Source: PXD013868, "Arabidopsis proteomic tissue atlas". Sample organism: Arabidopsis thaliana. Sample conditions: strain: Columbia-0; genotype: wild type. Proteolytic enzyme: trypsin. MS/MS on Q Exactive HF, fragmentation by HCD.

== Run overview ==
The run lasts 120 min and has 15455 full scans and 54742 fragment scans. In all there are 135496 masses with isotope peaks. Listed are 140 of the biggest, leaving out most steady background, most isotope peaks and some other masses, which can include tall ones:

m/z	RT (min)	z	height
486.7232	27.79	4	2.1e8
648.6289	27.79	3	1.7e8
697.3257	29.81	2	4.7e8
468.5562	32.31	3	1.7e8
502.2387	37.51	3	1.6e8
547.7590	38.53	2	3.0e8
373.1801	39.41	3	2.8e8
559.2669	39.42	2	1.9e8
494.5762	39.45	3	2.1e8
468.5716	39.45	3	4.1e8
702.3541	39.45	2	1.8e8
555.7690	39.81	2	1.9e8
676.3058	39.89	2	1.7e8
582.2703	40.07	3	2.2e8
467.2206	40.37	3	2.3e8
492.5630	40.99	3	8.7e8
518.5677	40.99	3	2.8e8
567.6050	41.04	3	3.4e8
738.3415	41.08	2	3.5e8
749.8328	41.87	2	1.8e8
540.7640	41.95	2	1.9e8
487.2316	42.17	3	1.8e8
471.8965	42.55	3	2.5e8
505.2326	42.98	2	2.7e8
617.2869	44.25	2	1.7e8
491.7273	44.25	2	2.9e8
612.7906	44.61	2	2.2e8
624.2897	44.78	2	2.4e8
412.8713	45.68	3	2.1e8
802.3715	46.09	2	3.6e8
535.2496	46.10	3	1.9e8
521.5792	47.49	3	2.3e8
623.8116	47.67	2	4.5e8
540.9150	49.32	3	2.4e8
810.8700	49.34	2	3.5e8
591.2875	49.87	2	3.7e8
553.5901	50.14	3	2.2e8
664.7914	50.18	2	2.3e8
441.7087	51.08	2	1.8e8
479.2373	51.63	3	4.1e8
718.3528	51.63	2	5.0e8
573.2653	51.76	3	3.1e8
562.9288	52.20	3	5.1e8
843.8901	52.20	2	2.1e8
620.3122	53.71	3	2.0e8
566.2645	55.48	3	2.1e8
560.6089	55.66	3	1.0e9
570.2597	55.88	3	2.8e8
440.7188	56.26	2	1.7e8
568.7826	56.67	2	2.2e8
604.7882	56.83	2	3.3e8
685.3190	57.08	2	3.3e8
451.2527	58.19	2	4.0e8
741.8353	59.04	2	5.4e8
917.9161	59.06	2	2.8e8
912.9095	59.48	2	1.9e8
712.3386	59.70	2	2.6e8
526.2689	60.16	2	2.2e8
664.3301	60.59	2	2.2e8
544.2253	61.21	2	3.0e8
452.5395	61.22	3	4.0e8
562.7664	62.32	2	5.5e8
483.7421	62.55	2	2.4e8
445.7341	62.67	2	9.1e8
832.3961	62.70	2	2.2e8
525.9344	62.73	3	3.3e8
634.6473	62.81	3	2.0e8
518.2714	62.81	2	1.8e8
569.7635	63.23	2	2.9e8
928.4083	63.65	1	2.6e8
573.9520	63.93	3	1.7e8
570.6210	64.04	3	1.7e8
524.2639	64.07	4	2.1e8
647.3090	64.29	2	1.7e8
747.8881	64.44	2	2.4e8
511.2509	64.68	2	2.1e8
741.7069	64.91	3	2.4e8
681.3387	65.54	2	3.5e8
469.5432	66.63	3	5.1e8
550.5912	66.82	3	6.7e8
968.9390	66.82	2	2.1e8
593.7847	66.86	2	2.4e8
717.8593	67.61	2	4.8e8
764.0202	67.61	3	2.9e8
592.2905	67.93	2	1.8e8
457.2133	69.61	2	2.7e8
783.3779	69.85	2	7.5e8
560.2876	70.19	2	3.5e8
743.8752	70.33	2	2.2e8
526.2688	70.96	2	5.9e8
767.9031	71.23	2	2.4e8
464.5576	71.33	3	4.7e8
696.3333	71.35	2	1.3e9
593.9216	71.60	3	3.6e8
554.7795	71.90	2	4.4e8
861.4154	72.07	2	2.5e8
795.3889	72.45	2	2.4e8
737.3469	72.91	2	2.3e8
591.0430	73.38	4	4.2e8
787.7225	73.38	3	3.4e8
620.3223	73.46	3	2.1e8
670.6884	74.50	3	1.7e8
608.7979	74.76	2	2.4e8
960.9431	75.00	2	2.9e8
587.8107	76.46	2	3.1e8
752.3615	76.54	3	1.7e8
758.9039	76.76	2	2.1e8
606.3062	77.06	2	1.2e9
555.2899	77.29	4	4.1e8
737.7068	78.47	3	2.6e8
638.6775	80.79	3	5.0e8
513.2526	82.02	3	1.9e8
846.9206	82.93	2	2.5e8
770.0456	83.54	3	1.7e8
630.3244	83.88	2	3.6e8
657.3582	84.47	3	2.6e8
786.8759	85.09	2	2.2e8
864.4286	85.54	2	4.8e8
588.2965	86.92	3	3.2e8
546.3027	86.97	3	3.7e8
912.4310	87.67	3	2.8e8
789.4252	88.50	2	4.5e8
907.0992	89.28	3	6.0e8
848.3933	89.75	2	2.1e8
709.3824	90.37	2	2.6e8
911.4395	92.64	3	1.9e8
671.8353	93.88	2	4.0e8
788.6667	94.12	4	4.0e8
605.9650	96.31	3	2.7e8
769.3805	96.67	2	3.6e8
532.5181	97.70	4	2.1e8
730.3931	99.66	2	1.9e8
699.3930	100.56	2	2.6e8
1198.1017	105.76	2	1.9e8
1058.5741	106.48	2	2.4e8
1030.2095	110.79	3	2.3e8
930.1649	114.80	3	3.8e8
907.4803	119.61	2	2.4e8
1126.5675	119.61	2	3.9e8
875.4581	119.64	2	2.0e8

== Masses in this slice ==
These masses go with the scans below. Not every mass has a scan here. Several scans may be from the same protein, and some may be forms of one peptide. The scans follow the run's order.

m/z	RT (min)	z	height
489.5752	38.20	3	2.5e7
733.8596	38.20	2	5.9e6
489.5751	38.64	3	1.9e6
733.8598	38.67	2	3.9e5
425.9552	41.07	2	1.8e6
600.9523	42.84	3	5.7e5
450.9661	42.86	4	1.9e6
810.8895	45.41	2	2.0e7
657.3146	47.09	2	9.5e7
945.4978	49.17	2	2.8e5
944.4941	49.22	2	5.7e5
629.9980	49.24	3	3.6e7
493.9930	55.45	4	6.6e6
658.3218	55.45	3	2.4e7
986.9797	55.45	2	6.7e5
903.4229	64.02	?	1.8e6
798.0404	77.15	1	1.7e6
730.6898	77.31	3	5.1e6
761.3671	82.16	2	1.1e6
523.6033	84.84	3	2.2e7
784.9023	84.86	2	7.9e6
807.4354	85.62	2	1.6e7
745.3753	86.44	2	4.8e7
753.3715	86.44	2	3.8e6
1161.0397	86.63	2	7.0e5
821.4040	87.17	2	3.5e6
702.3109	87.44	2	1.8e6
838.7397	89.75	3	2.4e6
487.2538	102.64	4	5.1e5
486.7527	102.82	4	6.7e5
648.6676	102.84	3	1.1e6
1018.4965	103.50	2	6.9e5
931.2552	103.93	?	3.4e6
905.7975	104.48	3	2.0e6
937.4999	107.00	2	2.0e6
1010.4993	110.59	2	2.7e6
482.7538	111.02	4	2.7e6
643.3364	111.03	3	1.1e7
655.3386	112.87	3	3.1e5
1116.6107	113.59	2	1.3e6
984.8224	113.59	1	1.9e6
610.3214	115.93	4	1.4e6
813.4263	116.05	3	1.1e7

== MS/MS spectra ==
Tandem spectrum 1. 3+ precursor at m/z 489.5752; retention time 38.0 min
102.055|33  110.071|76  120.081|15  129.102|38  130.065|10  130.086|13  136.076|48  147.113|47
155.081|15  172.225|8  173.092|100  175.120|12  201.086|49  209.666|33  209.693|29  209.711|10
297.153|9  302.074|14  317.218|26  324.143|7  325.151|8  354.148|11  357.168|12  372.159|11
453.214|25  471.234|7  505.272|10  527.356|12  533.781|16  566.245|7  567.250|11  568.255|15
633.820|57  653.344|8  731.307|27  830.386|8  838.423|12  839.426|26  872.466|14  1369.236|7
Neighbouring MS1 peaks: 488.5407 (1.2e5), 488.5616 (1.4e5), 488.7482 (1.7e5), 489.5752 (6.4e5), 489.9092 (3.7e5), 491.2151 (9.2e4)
Shortlist:
  AEAEGHESEPIGLK - secure
Protein: F14M2.10 protein (F14M2.10, Q9LQ30)
Assignments: 102.055 [imm. E], 110.071 [imm. H], 129.102 [y1-H2O], 130.086 [y1-NH3], 147.113 [y1], 173.092 [a2], 201.086 [b2], 317.218 [y3], 505.272 [y9++], 527.356 [y5], 533.781 [y10++], 633.820 [y12++], 872.466 [y8]

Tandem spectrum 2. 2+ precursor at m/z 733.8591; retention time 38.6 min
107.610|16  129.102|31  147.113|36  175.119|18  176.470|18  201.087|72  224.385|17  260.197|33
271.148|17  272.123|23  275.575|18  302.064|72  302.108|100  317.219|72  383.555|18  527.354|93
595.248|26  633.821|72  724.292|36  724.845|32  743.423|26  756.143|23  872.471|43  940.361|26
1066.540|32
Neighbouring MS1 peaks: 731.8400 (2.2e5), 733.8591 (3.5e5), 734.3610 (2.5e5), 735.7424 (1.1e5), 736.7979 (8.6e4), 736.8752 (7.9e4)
Same neutral mass as scan 1, in a different charge state. Recurring here: that scan's b2, y1, y3, y5, y8 and y12++.
Shortlist:
  AEAEGHESEPIGLK - secure
Protein: F14M2.10 protein (F14M2.10, Q9LQ30)
Assignments: 129.102 [y1-H2O], 147.113 [y1], 201.087 [b2], 260.197 [y2], 272.123 [b3], 317.219 [y3], 527.354 [y5], 595.248 [b6], 633.821 [y12++], 724.292 [b7], 724.845 [prec-H2O++], 743.423 [y7], 872.471 [y8], 940.361 [b9], 1066.540 [y10]

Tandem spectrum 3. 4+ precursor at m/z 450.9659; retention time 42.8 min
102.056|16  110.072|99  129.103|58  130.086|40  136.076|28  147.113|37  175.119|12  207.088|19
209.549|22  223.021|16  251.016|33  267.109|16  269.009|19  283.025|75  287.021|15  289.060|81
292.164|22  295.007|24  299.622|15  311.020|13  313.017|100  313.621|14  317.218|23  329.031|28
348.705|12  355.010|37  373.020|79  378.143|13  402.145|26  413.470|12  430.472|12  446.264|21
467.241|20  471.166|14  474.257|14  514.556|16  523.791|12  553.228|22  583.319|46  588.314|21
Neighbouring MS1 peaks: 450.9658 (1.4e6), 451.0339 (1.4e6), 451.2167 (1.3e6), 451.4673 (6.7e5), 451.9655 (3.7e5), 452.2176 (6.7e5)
Shortlist:
  C[Trioxidation]HISHEVNHLHEGLK - probable
Protein: Ubiquitin carboxyl-terminal hydrolase 6 (UBP6, Q949Y0) (or a close relative)
Assignments: 102.056 [imm. E], 110.072 [imm. H], 129.103 [y1-H2O], 130.086 [y1-NH3], 147.113 [y1], 267.109 [HE internal], 289.060 [b2], 292.164 [y5++], 313.621 [b5++], 317.218 [y3], 348.705 [y6++], 378.143 [b6++], 402.145 [b3], 446.264 [y4], 467.241 [y12+++], 471.166 [b4-H2O], 474.257 [y8++], 514.556 [b13+++], 523.791 [y9++], 553.228 [b9++], 583.319 [y5], 588.314 [y10++]

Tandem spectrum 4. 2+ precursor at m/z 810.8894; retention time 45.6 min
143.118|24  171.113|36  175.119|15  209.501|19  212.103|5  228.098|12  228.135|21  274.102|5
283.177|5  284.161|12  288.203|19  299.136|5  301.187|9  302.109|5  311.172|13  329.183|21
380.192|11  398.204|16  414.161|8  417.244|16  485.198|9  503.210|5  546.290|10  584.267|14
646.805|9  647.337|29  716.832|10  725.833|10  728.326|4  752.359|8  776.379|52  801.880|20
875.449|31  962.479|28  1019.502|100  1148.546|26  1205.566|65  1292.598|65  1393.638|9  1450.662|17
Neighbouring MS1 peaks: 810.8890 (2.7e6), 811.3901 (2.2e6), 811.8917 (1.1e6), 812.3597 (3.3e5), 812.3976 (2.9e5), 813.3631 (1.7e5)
Shortlist:
  VAGTSGEGSVETEELR - secure
Protein: Probable calcium-binding protein CML35 (CML35, P30188)
Assignments: 143.118 [a2], 171.113 [b2], 175.119 [y1], 228.135 [b3], 274.102 [SGE internal], 288.203 [y2], 301.187 [a4], 311.172 [b4-H2O], 329.183 [b4], 398.204 [b5-H2O], 417.244 [y3], 546.290 [y4], 584.267 [b7-H2O], 646.805 [y12++], 647.337 [y5], 716.832 [y14-H2O++], 725.833 [y14++], 728.326 [b9-H2O], 752.359 [y15-H2O++], 776.379 [y6], 801.880 [prec-H2O++], 875.449 [y7], 962.479 [y8], 1019.502 [y9], 1148.546 [y10], 1205.566 [y11], 1292.598 [y12], 1393.638 [y13], 1450.662 [y14]

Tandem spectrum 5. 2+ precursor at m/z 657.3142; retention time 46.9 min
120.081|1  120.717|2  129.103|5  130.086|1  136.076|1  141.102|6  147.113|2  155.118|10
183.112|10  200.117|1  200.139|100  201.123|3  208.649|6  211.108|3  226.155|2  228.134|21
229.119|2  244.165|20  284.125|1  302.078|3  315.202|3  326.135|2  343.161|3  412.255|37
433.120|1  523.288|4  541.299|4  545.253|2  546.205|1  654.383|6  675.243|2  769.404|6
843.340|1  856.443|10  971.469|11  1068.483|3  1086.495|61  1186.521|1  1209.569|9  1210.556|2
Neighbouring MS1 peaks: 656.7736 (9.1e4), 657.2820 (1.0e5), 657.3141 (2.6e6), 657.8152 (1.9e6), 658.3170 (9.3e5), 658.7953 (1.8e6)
Shortlist:
  NIDDSDLEPAPK - secure
Protein: Importin beta-like SAD2 homolog (At3g59020, F4J738)
Assignments: 129.103 [y1-H2O], 130.086 [y1-NH3], 147.113 [y1], 200.139 [a2], 201.123 [ID-CO internal], 211.108 [b2-NH3], 226.155 [y2-H2O], 228.134 [b2], 229.119 [ID internal], 244.165 [y2], 315.202 [y3], 326.135 [b3-NH3], 343.161 [b3], 412.255 [y4], 433.120 [DDSD internal], 523.288 [y5-H2O], 541.299 [y5], 654.383 [y6], 769.404 [y7], 856.443 [y8], 971.469 [y9], 1068.483 [y10-H2O], 1086.495 [y10]

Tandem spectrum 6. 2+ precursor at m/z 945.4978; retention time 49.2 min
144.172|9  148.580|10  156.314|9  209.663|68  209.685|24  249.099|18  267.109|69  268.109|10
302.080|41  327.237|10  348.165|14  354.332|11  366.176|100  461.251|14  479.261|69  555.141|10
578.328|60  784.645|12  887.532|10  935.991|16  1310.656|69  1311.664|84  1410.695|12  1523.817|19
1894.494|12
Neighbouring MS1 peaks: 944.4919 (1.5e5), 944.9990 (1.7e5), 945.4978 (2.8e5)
Shortlist:
  EHVLVPEHQVLTTEEK as its M+2 isotope - probable
Protein: DNA-directed RNA polymerases II and IV subunit 5A (NRPB5A, O81098)
Assignments: 249.099 [b2-H2O], 267.109 [b2], 348.165 [b3-H2O], 366.176 [b3], 461.251 [b4-H2O], 479.261 [b4], 578.328 [b5], 1310.656 [y11], 1311.664 [y11 iso1]

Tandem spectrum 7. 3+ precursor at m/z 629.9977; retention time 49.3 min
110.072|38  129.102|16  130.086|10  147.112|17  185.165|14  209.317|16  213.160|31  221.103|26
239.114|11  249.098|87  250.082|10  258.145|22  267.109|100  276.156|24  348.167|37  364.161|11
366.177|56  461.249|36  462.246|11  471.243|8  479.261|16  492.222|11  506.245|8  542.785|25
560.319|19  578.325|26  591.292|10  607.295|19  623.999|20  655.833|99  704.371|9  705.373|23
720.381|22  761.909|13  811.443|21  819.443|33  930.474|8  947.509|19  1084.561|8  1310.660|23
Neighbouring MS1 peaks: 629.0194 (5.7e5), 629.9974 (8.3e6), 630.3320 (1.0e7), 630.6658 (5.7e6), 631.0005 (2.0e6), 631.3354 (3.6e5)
Shortlist:
  EHVLVPEHQVLTTEEK - secure
Protein: DNA-directed RNA polymerases II and IV subunit 5A (NRPB5A, O81098)
Assignments: 110.072 [imm. H], 129.102 [y1-H2O], 130.086 [y1-NH3], 147.112 [y1], 185.165 [VL-CO internal], 213.160 [VL internal], 239.114 [a2], 249.098 [b2-H2O], 258.145 [y2-H2O], 267.109 [b2], 276.156 [y2], 348.167 [b3-H2O], 364.161 [PEH internal], 366.177 [b3], 461.249 [b4-H2O], 471.243 [b8++], 479.261 [b4], 492.222 [PEHQ internal], 506.245 [y4], 542.785 [y9++], 560.319 [b5-H2O], 578.325 [b5], 591.292 [PEHQV internal], 607.295 [y5], 623.999 [prec-H2O+++], 655.833 [y11++], 704.371 [PEHQVL internal], 705.373 [y12++], 720.381 [y6], 761.909 [y13++], 811.443 [y14++], 819.443 [y7], 930.474 [y8-NH3], 947.509 [y8], 1084.561 [y9], 1310.660 [y11]

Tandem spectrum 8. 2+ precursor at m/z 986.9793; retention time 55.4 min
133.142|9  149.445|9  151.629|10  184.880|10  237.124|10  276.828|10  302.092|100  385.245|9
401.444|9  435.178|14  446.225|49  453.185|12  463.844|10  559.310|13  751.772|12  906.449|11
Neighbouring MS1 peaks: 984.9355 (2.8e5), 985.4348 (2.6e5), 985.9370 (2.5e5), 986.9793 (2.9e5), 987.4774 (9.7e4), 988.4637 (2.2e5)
Shortlist:
  HWEPHSGDQNIILPSDK - uncertain
Protein: Importin beta-like SAD2 homolog (At3g59020, F4J738), if the peptide is right
Assignments: 435.178 [b3-H2O], 446.225 [y4], 453.185 [b3], 559.310 [y5]

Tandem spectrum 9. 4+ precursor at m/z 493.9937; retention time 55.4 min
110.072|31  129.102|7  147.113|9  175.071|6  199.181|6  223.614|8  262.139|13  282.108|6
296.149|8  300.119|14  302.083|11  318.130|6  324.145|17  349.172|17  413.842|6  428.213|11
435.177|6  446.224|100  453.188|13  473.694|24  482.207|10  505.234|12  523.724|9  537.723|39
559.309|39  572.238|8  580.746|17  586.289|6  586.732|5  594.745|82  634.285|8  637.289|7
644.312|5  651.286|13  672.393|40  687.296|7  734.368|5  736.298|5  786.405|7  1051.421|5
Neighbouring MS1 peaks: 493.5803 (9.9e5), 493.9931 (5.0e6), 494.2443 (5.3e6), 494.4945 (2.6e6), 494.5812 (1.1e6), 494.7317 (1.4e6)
Shortlist:
  HWEPHSGDQNIILPSDK - secure
Protein: Importin beta-like SAD2 homolog (At3g59020, F4J738)
Assignments: 110.072 [imm. H], 129.102 [y1-H2O], 147.113 [y1], 223.614 [y4++], 262.139 [y2], 282.108 [PSD-H2O internal], 296.149 [a2], 300.119 [PSD internal], 324.145 [b2], 349.172 [y3], 428.213 [y4-H2O], 435.177 [b3-H2O], 446.224 [y4], 453.188 [b3], 473.694 [b8++], 537.723 [b9++], 559.309 [y5], 594.745 [b10++], 651.286 [b11++], 672.393 [y6], 687.296 [b5]

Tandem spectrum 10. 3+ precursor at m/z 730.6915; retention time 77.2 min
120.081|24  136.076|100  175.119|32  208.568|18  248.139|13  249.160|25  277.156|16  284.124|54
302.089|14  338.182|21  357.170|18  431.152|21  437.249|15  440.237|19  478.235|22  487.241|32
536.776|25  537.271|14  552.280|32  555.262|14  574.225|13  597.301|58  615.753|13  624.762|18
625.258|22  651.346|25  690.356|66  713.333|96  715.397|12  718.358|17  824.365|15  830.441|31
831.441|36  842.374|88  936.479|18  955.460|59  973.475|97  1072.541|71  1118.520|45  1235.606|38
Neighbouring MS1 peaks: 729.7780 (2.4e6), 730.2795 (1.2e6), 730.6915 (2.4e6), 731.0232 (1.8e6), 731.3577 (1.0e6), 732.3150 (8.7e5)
Shortlist:
  REGLSFPADVYLEGTDQHR - secure
Protein: Isoleucine--tRNA ligase, chloroplastic/mitochondrial (OVA2, Q8RXK8)
Assignments: 120.081 [imm. F], 136.076 [imm. Y], 175.119 [y1], 249.160 [YL-CO internal], 277.156 [YL internal], 284.124 [PAD internal], 357.170 [y6++], 440.237 [y3], 478.235 [y8++], 487.241 [b9++], 536.776 [b10++], 555.262 [y4], 690.356 [b6], 713.333 [y6], 824.365 [y7-H2O], 842.374 [y7], 955.460 [y8], 973.475 [b9], 1072.541 [b10], 1118.520 [y9], 1235.606 [b11]

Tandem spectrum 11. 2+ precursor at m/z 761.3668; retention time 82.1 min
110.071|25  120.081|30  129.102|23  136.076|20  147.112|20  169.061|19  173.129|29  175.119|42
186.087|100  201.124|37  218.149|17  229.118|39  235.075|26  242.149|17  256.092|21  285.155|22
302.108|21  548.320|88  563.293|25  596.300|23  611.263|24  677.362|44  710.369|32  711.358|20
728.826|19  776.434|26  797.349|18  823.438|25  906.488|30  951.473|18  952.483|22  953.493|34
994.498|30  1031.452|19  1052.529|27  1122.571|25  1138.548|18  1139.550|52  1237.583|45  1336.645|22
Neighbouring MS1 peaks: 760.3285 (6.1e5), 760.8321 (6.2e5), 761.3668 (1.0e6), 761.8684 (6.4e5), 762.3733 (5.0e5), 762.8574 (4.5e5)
Shortlist:
  GQVDQW[Dioxidation]VEPYLR - probable
Protein: Importin beta-like SAD2 homolog (At3g59020, F4J738) (or a close relative)
Assignments: 136.076 [imm. Y], 169.061 [b2-NH3], 175.119 [y1], 186.087 [b2], 201.124 [VE-CO internal], 229.118 [VE internal], 285.155 [b3], 548.320 [y4], 677.362 [y5], 776.434 [y6], 994.498 [y7], 1237.583 [y9], 1336.645 [y10]

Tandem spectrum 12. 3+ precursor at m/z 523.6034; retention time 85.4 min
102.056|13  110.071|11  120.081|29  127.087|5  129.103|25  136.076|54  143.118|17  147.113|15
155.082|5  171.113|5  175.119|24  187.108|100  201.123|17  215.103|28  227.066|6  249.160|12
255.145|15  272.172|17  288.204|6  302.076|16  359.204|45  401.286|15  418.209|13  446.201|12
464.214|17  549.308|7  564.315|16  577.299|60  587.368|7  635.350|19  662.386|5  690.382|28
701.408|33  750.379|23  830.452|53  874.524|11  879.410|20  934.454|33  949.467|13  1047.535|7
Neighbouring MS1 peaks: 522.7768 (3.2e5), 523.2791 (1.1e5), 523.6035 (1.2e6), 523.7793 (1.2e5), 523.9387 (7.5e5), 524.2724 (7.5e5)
Shortlist:
  KGYDIIEDLYSPR - secure
Protein: Importin beta-like SAD2 homolog (At3g59020, F4J738)
Assignments: 102.056 [imm. E], 136.076 [imm. Y], 175.119 [y1], 255.145 [y2-NH3], 272.172 [y2], 359.204 [y3], 446.201 [b4-H2O], 464.214 [b4], 577.299 [b5], 635.350 [y5], 662.386 [a6], 690.382 [b6], 750.379 [y6], 934.454 [b8], 1047.535 [b9]

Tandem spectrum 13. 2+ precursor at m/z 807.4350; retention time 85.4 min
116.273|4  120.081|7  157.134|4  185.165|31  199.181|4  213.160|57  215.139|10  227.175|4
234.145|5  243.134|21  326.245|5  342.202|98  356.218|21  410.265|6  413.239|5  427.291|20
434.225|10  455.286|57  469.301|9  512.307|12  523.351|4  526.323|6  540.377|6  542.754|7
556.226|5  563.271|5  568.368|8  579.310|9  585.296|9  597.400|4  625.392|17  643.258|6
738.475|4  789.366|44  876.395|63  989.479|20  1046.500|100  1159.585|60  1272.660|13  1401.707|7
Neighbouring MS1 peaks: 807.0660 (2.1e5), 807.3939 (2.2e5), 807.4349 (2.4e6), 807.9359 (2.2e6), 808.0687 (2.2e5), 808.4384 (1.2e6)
Shortlist:
  VLEIIGISPEEAESK - secure
Protein: Aspartate--tRNA ligase, chloroplastic/mitochondrial (At4g33760, F4JJT9)
Assignments: 185.165 [a2], 199.181 [II-CO internal], 213.160 [b2], 215.139 [LE-CO internal], 227.175 [II internal], 234.145 [y2], 243.134 [LE internal], 342.202 [b3], 356.218 [LEI internal], 413.239 [EIIG internal], 427.291 [a4], 434.225 [y4], 455.286 [b4], 469.301 [LEII internal], 540.377 [a5], 556.226 [PEEAE internal], 563.271 [y5], 568.368 [b5], 597.400 [a6], 625.392 [b6], 643.258 [PEEAES internal], 738.475 [b7], 789.366 [y7], 876.395 [y8], 989.479 [y9], 1046.500 [y10], 1159.585 [y11], 1272.660 [y12], 1401.707 [y13]

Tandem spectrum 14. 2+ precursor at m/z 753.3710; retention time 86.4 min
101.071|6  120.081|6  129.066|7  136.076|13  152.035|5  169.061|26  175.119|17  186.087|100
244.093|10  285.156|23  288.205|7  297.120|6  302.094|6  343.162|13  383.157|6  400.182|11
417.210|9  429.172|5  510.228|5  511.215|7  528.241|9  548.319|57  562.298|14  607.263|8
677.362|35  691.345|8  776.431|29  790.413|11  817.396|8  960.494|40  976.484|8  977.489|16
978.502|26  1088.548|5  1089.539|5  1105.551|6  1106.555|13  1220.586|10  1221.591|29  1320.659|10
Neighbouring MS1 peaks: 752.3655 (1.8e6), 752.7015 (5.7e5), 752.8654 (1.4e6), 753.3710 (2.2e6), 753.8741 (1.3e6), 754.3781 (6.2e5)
Compared with scan 11, this peptide measures about 15.99 Da lighter. Recurring here: that scan's b2, b3, y1, y4, y5 and y6. Moved by the same mass: scan 11's y7 to 978.502, y9 to 1221.591, y10 to 1320.659.
Shortlist:
  GQVDQW[Oxidation]VEPYLR - probable
Protein: Importin beta-like SAD2 homolog (At3g59020, F4J738) (or a close relative)
Assignments: 101.071 [imm. Q], 136.076 [imm. Y], 169.061 [b2-NH3], 175.119 [y1], 186.087 [b2], 244.093 [DQ internal], 285.156 [b3], 288.205 [y2], 343.162 [QVD internal], 383.157 [b4-NH3], 400.182 [b4], 510.228 [b5-H2O], 511.215 [b5-NH3], 528.241 [b5], 548.319 [y4], 677.362 [y5], 776.431 [y6], 960.494 [y7-H2O], 978.502 [y7], 1088.548 [y8-H2O], 1089.539 [y8-NH3], 1106.555 [y8], 1221.591 [y9], 1320.659 [y10]

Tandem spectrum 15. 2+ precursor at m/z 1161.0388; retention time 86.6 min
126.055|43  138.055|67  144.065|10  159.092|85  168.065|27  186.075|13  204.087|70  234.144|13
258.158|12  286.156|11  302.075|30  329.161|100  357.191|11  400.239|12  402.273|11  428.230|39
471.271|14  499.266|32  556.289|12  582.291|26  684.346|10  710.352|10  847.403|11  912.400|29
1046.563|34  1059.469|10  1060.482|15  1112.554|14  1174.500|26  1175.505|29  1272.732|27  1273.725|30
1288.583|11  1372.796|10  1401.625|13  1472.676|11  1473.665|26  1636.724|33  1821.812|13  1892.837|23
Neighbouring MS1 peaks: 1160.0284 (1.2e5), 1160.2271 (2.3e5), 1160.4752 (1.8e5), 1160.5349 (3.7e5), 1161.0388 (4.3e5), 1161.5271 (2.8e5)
Shortlist:
  AAWVAGQYAN[Deamidated]IDFSDQSNFSK as its M+1 isotope - uncertain
  AAWVAGQYANIDFSDQSNFSK as its M+2 isotope - outside chance
A deamidated peptide is hard to tell from a heavier isotope of the unmodified one.
Protein: Importin beta-like SAD2 homolog (At3g59020, F4J738)
Assignments (first sequence): 159.092 [imm. W], 234.144 [y2], 258.158 [WV-CO internal], 286.156 [WV internal], 329.161 [b3], 357.191 [AWV internal], 428.230 [b4], 471.271 [a5], 499.266 [b5], 556.289 [b6], 582.291 [y5], 684.346 [b7], 710.352 [y6], 847.403 [b8], 912.400 [y8], 1059.469 [y9], 1060.482 [y9 iso1], 1174.500 [y10], 1175.505 [y10 iso1], 1473.665 [y13], 1636.724 [y14], 1821.812 [y16], 1892.837 [y17]

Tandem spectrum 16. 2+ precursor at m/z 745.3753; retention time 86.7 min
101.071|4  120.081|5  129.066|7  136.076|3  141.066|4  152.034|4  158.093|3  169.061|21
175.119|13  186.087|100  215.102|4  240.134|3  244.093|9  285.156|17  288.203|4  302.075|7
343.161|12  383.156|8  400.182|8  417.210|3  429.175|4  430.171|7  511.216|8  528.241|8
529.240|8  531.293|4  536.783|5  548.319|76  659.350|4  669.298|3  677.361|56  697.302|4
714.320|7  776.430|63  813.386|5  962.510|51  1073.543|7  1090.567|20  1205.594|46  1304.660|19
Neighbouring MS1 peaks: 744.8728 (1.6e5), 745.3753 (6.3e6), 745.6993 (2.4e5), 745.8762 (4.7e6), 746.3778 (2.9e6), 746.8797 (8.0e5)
Against scan 14, this peptide measures about 15.99 Da lighter. Shared peaks include that scan's b3, b4, b5, y1, y2, y4, y5 and y6. Moved by the same mass: that scan's y7 to 962.510, y8 to 1090.567, y9 to 1205.594, y10 to 1304.660.
Shortlist:
  GQVDQWVEPYLR - secure
Protein: Importin beta-like SAD2 homolog (At3g59020, F4J738) (or a close relative)
Assignments: 101.071 [imm. Q], 136.076 [imm. Y], 158.093 [a2], 169.061 [b2-NH3], 175.119 [y1], 186.087 [b2], 215.102 [VD internal], 244.093 [DQ internal], 285.156 [b3], 288.203 [y2], 343.161 [QVD internal], 383.156 [b4-NH3], 400.182 [b4], 430.171 [DQW internal], 511.216 [b5-NH3], 528.241 [b5], 529.240 [VDQW internal], 531.293 [y4-NH3], 536.783 [y8-H2O++], 548.319 [y4], 659.350 [y5-H2O], 677.361 [y5], 714.320 [b6], 776.430 [y6], 813.386 [b7], 962.510 [y7], 1073.543 [y8-NH3], 1090.567 [y8], 1205.594 [y9], 1304.660 [y10]

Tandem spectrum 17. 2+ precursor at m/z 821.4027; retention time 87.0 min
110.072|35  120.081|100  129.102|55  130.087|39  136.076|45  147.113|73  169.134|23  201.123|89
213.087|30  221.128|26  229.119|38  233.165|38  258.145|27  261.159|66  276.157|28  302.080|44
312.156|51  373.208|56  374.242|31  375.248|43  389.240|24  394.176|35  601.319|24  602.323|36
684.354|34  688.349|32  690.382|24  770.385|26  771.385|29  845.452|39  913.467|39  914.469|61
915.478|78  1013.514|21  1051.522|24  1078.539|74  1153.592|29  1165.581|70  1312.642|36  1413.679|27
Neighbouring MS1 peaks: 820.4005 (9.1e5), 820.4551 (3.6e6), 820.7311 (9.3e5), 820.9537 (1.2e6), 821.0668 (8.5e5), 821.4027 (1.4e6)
Shortlist:
  EVTFSYNILSDPEK - secure
Protein: Chaperone protein dnaJ 16 (ATJ16, Q8VXV4)
Assignments: 120.081 [imm. F], 129.102 [y1-H2O], 130.087 [y1-NH3], 136.076 [imm. Y], 147.113 [y1], 201.123 [a2], 213.087 [DP internal], 229.119 [b2], 258.145 [y2-H2O], 276.157 [y2], 312.156 [b3-H2O], 373.208 [y3], 688.349 [y6], 915.478 [y8], 1078.539 [y9], 1165.581 [y10], 1312.642 [y11], 1413.679 [y12]

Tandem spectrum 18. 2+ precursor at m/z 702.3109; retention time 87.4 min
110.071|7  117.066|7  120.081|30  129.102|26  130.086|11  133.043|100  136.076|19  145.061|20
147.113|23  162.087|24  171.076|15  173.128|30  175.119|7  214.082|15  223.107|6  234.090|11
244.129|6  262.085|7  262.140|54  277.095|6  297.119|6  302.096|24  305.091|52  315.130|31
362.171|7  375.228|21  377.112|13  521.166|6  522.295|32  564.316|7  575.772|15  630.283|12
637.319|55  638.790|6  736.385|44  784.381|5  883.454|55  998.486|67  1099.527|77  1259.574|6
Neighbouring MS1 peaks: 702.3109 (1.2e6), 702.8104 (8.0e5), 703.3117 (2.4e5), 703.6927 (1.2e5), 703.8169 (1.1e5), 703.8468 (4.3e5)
Shortlist:
  SGC[Carbamidomethyl]TDFVDFIDK - secure
Protein: Endoglucanase (AT9943_LOCUS2033, A0A7G2DYX9)
Assignments: 117.066 [a2], 120.081 [imm. F], 129.102 [y1-H2O], 130.086 [y1-NH3], 133.043 [imm. C(cam)], 145.061 [b2], 147.113 [y1], 234.090 [C[Carbamidomethyl]T-CO internal], 244.129 [y2-H2O], 262.085 [C[Carbamidomethyl]T internal], 262.140 [y2], 277.095 [a3], 305.091 [b3], 362.171 [DFV internal], 375.228 [y3], 377.112 [C[Carbamidomethyl]TD internal], 521.166 [b5], 522.295 [y4], 630.283 [y10++], 637.319 [y5], 736.385 [y6], 883.454 [y7], 998.486 [y8], 1099.527 [y9], 1259.574 [y10]

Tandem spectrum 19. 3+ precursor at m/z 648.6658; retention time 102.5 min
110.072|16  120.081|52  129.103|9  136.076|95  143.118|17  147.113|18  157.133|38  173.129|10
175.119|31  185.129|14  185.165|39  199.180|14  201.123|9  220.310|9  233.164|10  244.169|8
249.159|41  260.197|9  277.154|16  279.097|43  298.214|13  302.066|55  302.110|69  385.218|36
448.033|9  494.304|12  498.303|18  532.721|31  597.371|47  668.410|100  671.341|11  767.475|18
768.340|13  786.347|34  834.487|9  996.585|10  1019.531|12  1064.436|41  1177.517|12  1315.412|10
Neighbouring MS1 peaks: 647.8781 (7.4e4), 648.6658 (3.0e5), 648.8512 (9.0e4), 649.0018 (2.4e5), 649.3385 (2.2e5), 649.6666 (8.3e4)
Shortlist:
  ETHM[Oxidation]TGIYDLVAVLTHK - secure
Protein: Ubiquitin carboxyl-terminal hydrolase 6 (UBP6, Q949Y0)
Assignments: 110.072 [imm. H], 129.103 [y1-H2O], 136.076 [imm. Y], 147.113 [y1], 249.159 [IY-CO internal], 277.154 [IY internal], 279.097 [YD internal], 385.218 [y3], 498.303 [y4], 532.721 [b9++], 597.371 [y5], 668.410 [y6], 767.475 [y7], 768.340 [b7-H2O], 786.347 [b7], 1064.436 [b9], 1177.517 [b10]

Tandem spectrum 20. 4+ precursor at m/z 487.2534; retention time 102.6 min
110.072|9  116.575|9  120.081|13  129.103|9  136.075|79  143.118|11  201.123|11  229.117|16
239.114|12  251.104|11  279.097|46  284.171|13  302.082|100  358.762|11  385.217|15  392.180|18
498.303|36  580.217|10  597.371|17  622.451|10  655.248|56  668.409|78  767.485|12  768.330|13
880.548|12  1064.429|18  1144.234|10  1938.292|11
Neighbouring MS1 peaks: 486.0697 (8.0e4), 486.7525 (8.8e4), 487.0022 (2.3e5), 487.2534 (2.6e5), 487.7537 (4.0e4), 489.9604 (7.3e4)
Shortlist:
  ETHM[Oxidation]TGIYDLVAVLTHK as its M+2 isotope - probable
Protein: Ubiquitin carboxyl-terminal hydrolase 6 (UBP6, Q949Y0)
Assignments: 110.072 [imm. H], 129.103 [y1-H2O], 136.075 [imm. Y], 201.123 [DL-CO internal], 229.117 [DL internal], 239.114 [TH internal], 251.104 [YD-CO internal], 279.097 [YD internal], 284.171 [y2], 385.217 [y3], 392.180 [IYD internal], 498.303 [y4], 597.371 [y5], 655.248 [b6-H2O], 668.409 [y6], 767.485 [y7], 768.330 [b7-H2O], 880.548 [y8], 1064.429 [b9]

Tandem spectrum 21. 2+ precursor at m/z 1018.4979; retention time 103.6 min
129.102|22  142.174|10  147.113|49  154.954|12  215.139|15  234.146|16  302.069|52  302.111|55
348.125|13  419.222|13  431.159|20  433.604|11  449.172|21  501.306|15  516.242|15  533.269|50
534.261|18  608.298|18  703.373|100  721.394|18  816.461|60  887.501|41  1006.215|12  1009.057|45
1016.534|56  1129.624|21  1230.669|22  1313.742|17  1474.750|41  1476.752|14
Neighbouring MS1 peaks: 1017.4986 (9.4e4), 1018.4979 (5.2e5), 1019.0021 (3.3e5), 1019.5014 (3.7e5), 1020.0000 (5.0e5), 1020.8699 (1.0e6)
Shortlist:
  AEM[Oxidation]TLDETLEALGLNANSK - secure
Protein: Transcription factor 25 (At2g46900, A0A178VSX5)
Assignments: 129.102 [y1-H2O], 147.113 [y1], 215.139 [TL internal], 234.146 [y2], 348.125 [b3], 419.222 [y4], 431.159 [b4-H2O], 449.172 [b4], 516.242 [y5-NH3], 533.269 [y5], 703.373 [y7], 816.461 [y8], 887.501 [y9], 1016.534 [y10], 1129.624 [y11], 1230.669 [y12], 1474.750 [y14]

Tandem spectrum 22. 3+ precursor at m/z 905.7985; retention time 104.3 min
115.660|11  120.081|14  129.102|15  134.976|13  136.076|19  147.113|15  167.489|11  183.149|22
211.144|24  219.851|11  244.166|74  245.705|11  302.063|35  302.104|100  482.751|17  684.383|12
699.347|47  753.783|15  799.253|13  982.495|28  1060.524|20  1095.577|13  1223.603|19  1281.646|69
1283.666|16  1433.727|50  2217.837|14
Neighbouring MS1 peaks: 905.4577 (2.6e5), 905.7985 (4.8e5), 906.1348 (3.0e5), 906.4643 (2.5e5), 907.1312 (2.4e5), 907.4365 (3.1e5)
Shortlist:
  HSPITYPSVLGEPLYGEDLAMSIPK as its M+1 isotope - probable
Protein: Endoglucanase (AT9943_LOCUS2033, A0A7G2DYX9)
Assignments: 129.102 [y1-H2O], 136.076 [imm. Y], 147.113 [y1], 183.149 [PI-CO internal], 211.144 [PI internal], 244.166 [y2], 482.751 [b9-H2O++], 699.347 [b6], 982.495 [b9], 1060.524 [y10], 1095.577 [b10], 1223.603 [y11], 1281.646 [b12], 1433.727 [y13]

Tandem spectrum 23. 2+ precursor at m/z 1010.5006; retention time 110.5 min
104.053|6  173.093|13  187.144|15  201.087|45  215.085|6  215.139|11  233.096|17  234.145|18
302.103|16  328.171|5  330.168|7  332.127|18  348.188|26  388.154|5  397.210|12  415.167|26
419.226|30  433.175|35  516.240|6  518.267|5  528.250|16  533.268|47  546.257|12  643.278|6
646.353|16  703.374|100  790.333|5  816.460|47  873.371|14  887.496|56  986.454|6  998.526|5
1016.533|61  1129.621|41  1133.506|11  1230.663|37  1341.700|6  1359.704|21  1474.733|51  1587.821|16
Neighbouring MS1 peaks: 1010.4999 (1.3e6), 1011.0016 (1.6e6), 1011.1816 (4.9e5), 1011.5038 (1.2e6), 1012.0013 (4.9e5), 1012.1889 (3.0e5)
Relative to scan 21, this peptide measures about 15.99 Da lighter. The peaks in common include scan 21's y5, y7, y8, y9, y10, y11, y12 and y14. Shifted by that mass: scan 21's b3 to 332.127, b4 to 433.175.
Shortlist:
  AEMTLDETLEALGLNANSK - secure
Protein: Transcription factor 25 (At2g46900, A0A178VSX5)
Assignments: 104.053 [imm. M], 173.093 [a2], 187.144 [TL-CO internal], 201.087 [b2], 215.085 [MT-H2O internal], 215.139 [TL internal], 233.096 [MT internal], 234.145 [y2], 330.168 [TLD internal], 332.127 [b3], 348.188 [y3], 415.167 [b4-H2O], 419.226 [y4], 433.175 [b4], 516.240 [y5-NH3], 518.267 [a5], 528.250 [b5-H2O], 533.268 [y5], 546.257 [b5], 643.278 [b6-H2O], 646.353 [y6], 703.374 [y7], 790.333 [b7], 816.460 [y8], 873.371 [b8-H2O], 887.496 [y9], 986.454 [b9-H2O], 998.526 [y10-H2O], 1016.533 [y10], 1129.621 [y11], 1133.506 [b10], 1230.663 [y12], 1341.700 [y13-H2O], 1359.704 [y13], 1474.733 [y14], 1587.821 [y15]

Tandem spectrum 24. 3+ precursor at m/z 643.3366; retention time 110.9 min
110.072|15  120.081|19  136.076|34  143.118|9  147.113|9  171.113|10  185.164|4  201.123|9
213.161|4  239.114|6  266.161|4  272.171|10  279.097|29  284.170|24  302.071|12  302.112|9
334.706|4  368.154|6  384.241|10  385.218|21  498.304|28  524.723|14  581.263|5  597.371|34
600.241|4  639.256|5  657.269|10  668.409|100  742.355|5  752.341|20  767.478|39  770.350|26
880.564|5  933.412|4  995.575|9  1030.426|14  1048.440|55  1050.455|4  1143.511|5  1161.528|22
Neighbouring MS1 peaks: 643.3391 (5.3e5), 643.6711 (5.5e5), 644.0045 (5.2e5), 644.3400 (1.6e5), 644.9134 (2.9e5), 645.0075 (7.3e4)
Compared with scan 19, the neutral mass is about 15.99 Da lighter. Shared peaks include that scan's y1, y3, y4, y5, y6 and y7. Moved by the same mass, divided by the ion's charge: that scan's b7 to 770.350, b9 to 1048.440, b9++ to 524.723, b10 to 1161.528.
Shortlist:
  ETHMTGIYDLVAVLTHK - secure
Protein: Ubiquitin carboxyl-terminal hydrolase 6 (UBP6, Q949Y0)
Assignments: 110.072 [imm. H], 136.076 [imm. Y], 143.118 [GI-CO internal], 147.113 [y1], 171.113 [GI internal], 185.164 [LV-CO internal], 213.161 [LV internal], 239.114 [TH internal], 266.161 [y2-H2O], 279.097 [YD internal], 284.170 [y2], 334.706 [y6++], 368.154 [b3], 384.241 [y7++], 385.218 [y3], 498.304 [y4], 524.723 [b9++], 581.263 [b10++], 597.371 [y5], 600.241 [b5], 639.256 [b6-H2O], 657.269 [b6], 668.409 [y6], 742.355 [a7], 752.341 [b7-H2O], 767.478 [y7], 770.350 [b7], 880.564 [y8], 933.412 [b8], 995.575 [y9], 1030.426 [b9-H2O], 1048.440 [b9], 1143.511 [b10-H2O], 1161.528 [b10]

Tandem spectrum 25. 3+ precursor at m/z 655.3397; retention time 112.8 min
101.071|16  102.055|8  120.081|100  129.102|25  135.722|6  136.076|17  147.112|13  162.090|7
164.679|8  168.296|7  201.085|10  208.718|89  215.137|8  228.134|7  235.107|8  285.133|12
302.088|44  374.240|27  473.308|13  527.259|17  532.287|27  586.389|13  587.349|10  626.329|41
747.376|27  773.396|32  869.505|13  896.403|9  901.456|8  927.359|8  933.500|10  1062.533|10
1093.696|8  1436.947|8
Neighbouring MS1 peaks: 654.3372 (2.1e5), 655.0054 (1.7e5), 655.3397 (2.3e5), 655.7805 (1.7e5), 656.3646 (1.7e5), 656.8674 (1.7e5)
Shortlist:
  FHLEVFQEAEM[Oxidation]LVNIK as its M+1 isotope - secure
Protein: DNA-directed RNA polymerases II and IV subunit 5A (NRPB5A, O81098)
Assignments: 101.071 [imm. Q], 102.055 [imm. E], 120.081 [imm. F], 129.102 [y1-H2O], 147.112 [y1], 201.085 [EA internal], 228.134 [NI internal], 285.133 [b2], 374.240 [y3], 473.308 [y4], 527.259 [b4], 586.389 [y5], 626.329 [b5], 773.396 [b6], 869.505 [y8-CH4SO], 901.456 [b7], 933.500 [y8], 1062.533 [y9]

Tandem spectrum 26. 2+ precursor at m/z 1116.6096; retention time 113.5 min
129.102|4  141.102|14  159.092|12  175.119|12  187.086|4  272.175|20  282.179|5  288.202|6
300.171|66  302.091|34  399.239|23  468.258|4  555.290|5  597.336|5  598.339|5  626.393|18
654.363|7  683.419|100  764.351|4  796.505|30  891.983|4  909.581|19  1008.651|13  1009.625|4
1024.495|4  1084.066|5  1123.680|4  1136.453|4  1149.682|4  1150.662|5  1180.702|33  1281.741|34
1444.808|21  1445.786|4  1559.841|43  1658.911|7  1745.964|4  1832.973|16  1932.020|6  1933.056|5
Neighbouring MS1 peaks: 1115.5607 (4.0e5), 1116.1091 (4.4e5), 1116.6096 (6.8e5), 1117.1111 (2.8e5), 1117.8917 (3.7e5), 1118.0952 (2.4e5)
Shortlist:
  LWVSSVDYTGDVLIGPQILR as its M+1 isotope - secure
Protein: Isoleucine--tRNA ligase, chloroplastic/mitochondrial (OVA2, Q8RXK8)
Assignments: 159.092 [imm. W], 175.119 [y1], 272.175 [a2], 288.202 [y2], 300.171 [b2], 399.239 [b3], 468.258 [b4-H2O], 555.290 [b5-H2O], 626.393 [y5], 654.363 [b6-H2O], 683.419 [y6], 796.505 [y7], 909.581 [y8], 1008.651 [y9], 1123.680 [y10], 1180.702 [y11], 1281.741 [y12], 1444.808 [y13], 1559.841 [y14], 1658.911 [y15], 1745.964 [y16], 1832.973 [y17], 1932.020 [y18]

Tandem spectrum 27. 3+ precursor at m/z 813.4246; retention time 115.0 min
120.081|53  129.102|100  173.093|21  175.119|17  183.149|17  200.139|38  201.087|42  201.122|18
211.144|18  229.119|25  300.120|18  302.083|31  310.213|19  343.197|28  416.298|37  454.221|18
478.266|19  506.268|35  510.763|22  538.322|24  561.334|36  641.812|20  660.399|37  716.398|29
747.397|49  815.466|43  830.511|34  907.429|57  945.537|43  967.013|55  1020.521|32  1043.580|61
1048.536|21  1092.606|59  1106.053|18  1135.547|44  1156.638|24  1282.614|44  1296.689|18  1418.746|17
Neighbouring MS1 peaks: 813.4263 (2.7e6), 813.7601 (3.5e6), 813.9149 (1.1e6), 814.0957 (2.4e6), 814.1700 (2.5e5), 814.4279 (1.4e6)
Shortlist:
  KVDYPLVLDIFDLC[Carbamidomethyl]SEDLRK - secure
Protein: Ubiquitin carboxyl-terminal hydrolase 6 (UBP6, Q949Y0)
Assignments: 120.081 [imm. F], 129.102 [y1-H2O], 200.139 [y3-NH3++], 201.122 [LD-CO internal], 211.144 [b2-NH3], 229.119 [LD internal], 310.213 [PLV internal], 343.197 [b3], 416.298 [y3], 454.221 [y7++], 478.266 [a4], 506.268 [b4], 510.763 [y8++], 538.322 [PLVLD internal], 641.812 [y10++], 716.398 [b6], 747.397 [y6], 815.466 [b7], 907.429 [y7], 967.013 [y16++], 1020.521 [y8], 1043.580 [b9], 1048.536 [y17++], 1106.053 [y18++], 1135.547 [y9], 1282.614 [y10], 1418.746 [b12]

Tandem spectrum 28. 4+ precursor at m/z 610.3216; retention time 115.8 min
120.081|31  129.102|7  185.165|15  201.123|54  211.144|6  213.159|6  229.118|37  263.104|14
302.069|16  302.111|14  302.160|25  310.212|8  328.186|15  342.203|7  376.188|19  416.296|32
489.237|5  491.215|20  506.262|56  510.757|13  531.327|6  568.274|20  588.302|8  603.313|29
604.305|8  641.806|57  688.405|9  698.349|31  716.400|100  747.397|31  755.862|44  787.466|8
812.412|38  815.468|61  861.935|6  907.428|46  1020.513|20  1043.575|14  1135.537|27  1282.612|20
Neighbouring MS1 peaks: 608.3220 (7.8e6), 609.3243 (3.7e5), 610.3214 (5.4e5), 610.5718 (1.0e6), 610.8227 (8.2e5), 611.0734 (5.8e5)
Same neutral mass as scan 27, at another charge. The peaks in common include that scan's y3, y6, y7, y8, y8++, y9, y10 and y10++.
Shortlist:
  KVDYPLVLDIFDLC[Carbamidomethyl]SEDLRK - secure
Protein: Ubiquitin carboxyl-terminal hydrolase 6 (UBP6, Q949Y0)
Assignments: 120.081 [imm. F], 129.102 [y1-H2O], 185.165 [LV-CO internal], 201.123 [LD-CO internal], 211.144 [b2-NH3], 213.159 [LV internal], 229.118 [LD internal], 263.104 [FD internal], 302.160 [b5++], 310.212 [PLV internal], 328.186 [VLD internal], 342.203 [LDI internal], 376.188 [DIF internal], 416.296 [y3], 489.237 [b4-NH3], 491.215 [DIFD internal], 506.262 [b4], 510.757 [y8++], 531.327 [y4], 568.274 [y9++], 603.313 [b5], 641.806 [y10++], 688.405 [a6], 698.349 [y11++], 716.400 [b6], 747.397 [y6], 755.862 [y12++], 787.466 [a7], 812.412 [y13++], 815.468 [b7], 861.935 [y14++], 907.428 [y7], 1020.513 [y8], 1043.575 [b9], 1135.537 [y9], 1282.612 [y10]

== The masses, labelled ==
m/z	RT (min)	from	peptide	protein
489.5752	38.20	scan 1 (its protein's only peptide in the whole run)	AEAEGHESEPIGLK	F14M2.10 (rests on one peptide)
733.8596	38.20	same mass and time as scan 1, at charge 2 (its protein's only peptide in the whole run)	AEAEGHESEPIGLK	F14M2.10 (rests on one peptide)
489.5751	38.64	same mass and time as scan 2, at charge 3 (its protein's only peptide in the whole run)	AEAEGHESEPIGLK	F14M2.10 (rests on one peptide)
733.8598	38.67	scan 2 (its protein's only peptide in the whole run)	AEAEGHESEPIGLK	F14M2.10 (rests on one peptide)
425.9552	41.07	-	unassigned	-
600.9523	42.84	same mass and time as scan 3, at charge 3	C[Trioxidation]HISHEVNHLHEGLK	UBP6 (or a close relative)
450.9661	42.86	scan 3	C[Trioxidation]HISHEVNHLHEGLK	UBP6 (or a close relative)
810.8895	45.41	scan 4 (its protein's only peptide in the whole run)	VAGTSGEGSVETEELR	CML35 (rests on one peptide)
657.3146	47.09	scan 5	NIDDSDLEPAPK	At3g59020
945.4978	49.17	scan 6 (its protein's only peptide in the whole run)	EHVLVPEHQVLTTEEK as its M+2 isotope	NRPB5A (rests on one peptide)
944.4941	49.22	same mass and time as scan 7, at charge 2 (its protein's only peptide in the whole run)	EHVLVPEHQVLTTEEK	NRPB5A (rests on one peptide)
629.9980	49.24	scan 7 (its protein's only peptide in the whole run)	EHVLVPEHQVLTTEEK	NRPB5A (rests on one peptide)
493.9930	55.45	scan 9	HWEPHSGDQNIILPSDK	At3g59020
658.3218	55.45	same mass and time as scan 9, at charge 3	HWEPHSGDQNIILPSDK	At3g59020
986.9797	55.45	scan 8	HWEPHSGDQNIILPSDK (uncertain)	At3g59020, if the peptide is right
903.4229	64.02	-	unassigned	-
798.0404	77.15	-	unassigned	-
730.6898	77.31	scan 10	REGLSFPADVYLEGTDQHR	OVA2
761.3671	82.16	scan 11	GQVDQW[Dioxidation]VEPYLR	At3g59020 (or a close relative)
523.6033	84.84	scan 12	KGYDIIEDLYSPR	At3g59020
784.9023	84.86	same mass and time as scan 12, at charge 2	KGYDIIEDLYSPR	At3g59020
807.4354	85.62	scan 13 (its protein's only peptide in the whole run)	VLEIIGISPEEAESK	At4g33760 (rests on one peptide)
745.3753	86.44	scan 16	GQVDQWVEPYLR	At3g59020 (or a close relative)
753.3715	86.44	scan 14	GQVDQW[Oxidation]VEPYLR	At3g59020 (or a close relative)
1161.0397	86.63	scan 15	AAWVAGQYAN[Deamidated]IDFSDQSNFSK as its M+1 isotope (uncertain)	At3g59020
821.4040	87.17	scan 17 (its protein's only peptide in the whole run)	EVTFSYNILSDPEK	ATJ16 (rests on one peptide)
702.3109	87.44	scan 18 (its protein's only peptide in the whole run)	SGC[Carbamidomethyl]TDFVDFIDK	Endoglucanase (A0A7G2DYX9) (rests on one peptide)
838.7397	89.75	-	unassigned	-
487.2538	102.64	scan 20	ETHM[Oxidation]TGIYDLVAVLTHK as its M+2 isotope	UBP6
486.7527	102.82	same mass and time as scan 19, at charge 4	ETHM[Oxidation]TGIYDLVAVLTHK	UBP6
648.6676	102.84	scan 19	ETHM[Oxidation]TGIYDLVAVLTHK	UBP6
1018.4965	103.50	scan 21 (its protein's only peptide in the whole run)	AEM[Oxidation]TLDETLEALGLNANSK	Transcription factor 25 (A0A178VSX5) (rests on one peptide)
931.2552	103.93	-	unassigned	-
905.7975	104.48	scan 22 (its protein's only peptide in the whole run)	HSPITYPSVLGEPLYGEDLAMSIPK as its M+1 isotope	Endoglucanase (A0A7G2DYX9) (rests on one peptide)
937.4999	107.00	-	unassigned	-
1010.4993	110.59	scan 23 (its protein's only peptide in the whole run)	AEMTLDETLEALGLNANSK	Transcription factor 25 (A0A178VSX5) (rests on one peptide)
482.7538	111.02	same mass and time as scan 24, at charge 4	ETHMTGIYDLVAVLTHK	UBP6
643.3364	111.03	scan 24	ETHMTGIYDLVAVLTHK	UBP6
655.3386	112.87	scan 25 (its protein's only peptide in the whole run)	FHLEVFQEAEM[Oxidation]LVNIK as its M+1 isotope	NRPB5A (rests on one peptide)
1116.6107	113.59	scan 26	LWVSSVDYTGDVLIGPQILR as its M+1 isotope	OVA2
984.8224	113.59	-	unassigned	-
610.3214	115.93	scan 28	KVDYPLVLDIFDLC[Carbamidomethyl]SEDLRK	UBP6
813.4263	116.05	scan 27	KVDYPLVLDIFDLC[Carbamidomethyl]SEDLRK	UBP6

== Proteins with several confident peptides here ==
- Scans 3, 19, 20, 24, 27 and 28: 3 peptides of Ubiquitin carboxyl-terminal hydrolase 6 (UBP6, Q949Y0). These scans cover residues 257-271, 326-345 and 406-422 of its 482 residues. 1 of the peptides could also come from a close relative.
- Scans 5, 9, 11, 12, 14, 15 and 16: 5 peptides of Importin beta-like SAD2 homolog (At3g59020, F4J738). These scans cover residues 70-86, 375-387, 480-500, 737-748 and 759-770 of its 1030 residues. 1 of the peptides could also come from a close relative. Scan 8 may belong here too.
- Scans 6, 7 and 25: 2 peptides of DNA-directed RNA polymerases II and IV subunit 5A (NRPB5A, O81098). These scans cover residues 120-151 of its 205 residues.
- Scans 10 and 26: 2 peptides of Isoleucine--tRNA ligase, chloroplastic/mitochondrial (OVA2, Q8RXK8). These scans cover residues 670-688 and 757-776 of its 1093 residues.
- Scans 18 and 22: 2 peptides of Endoglucanase (AT9943_LOCUS2033, A0A7G2DYX9). These scans cover residues 948-972 and 1064-1075 of its 2127 residues.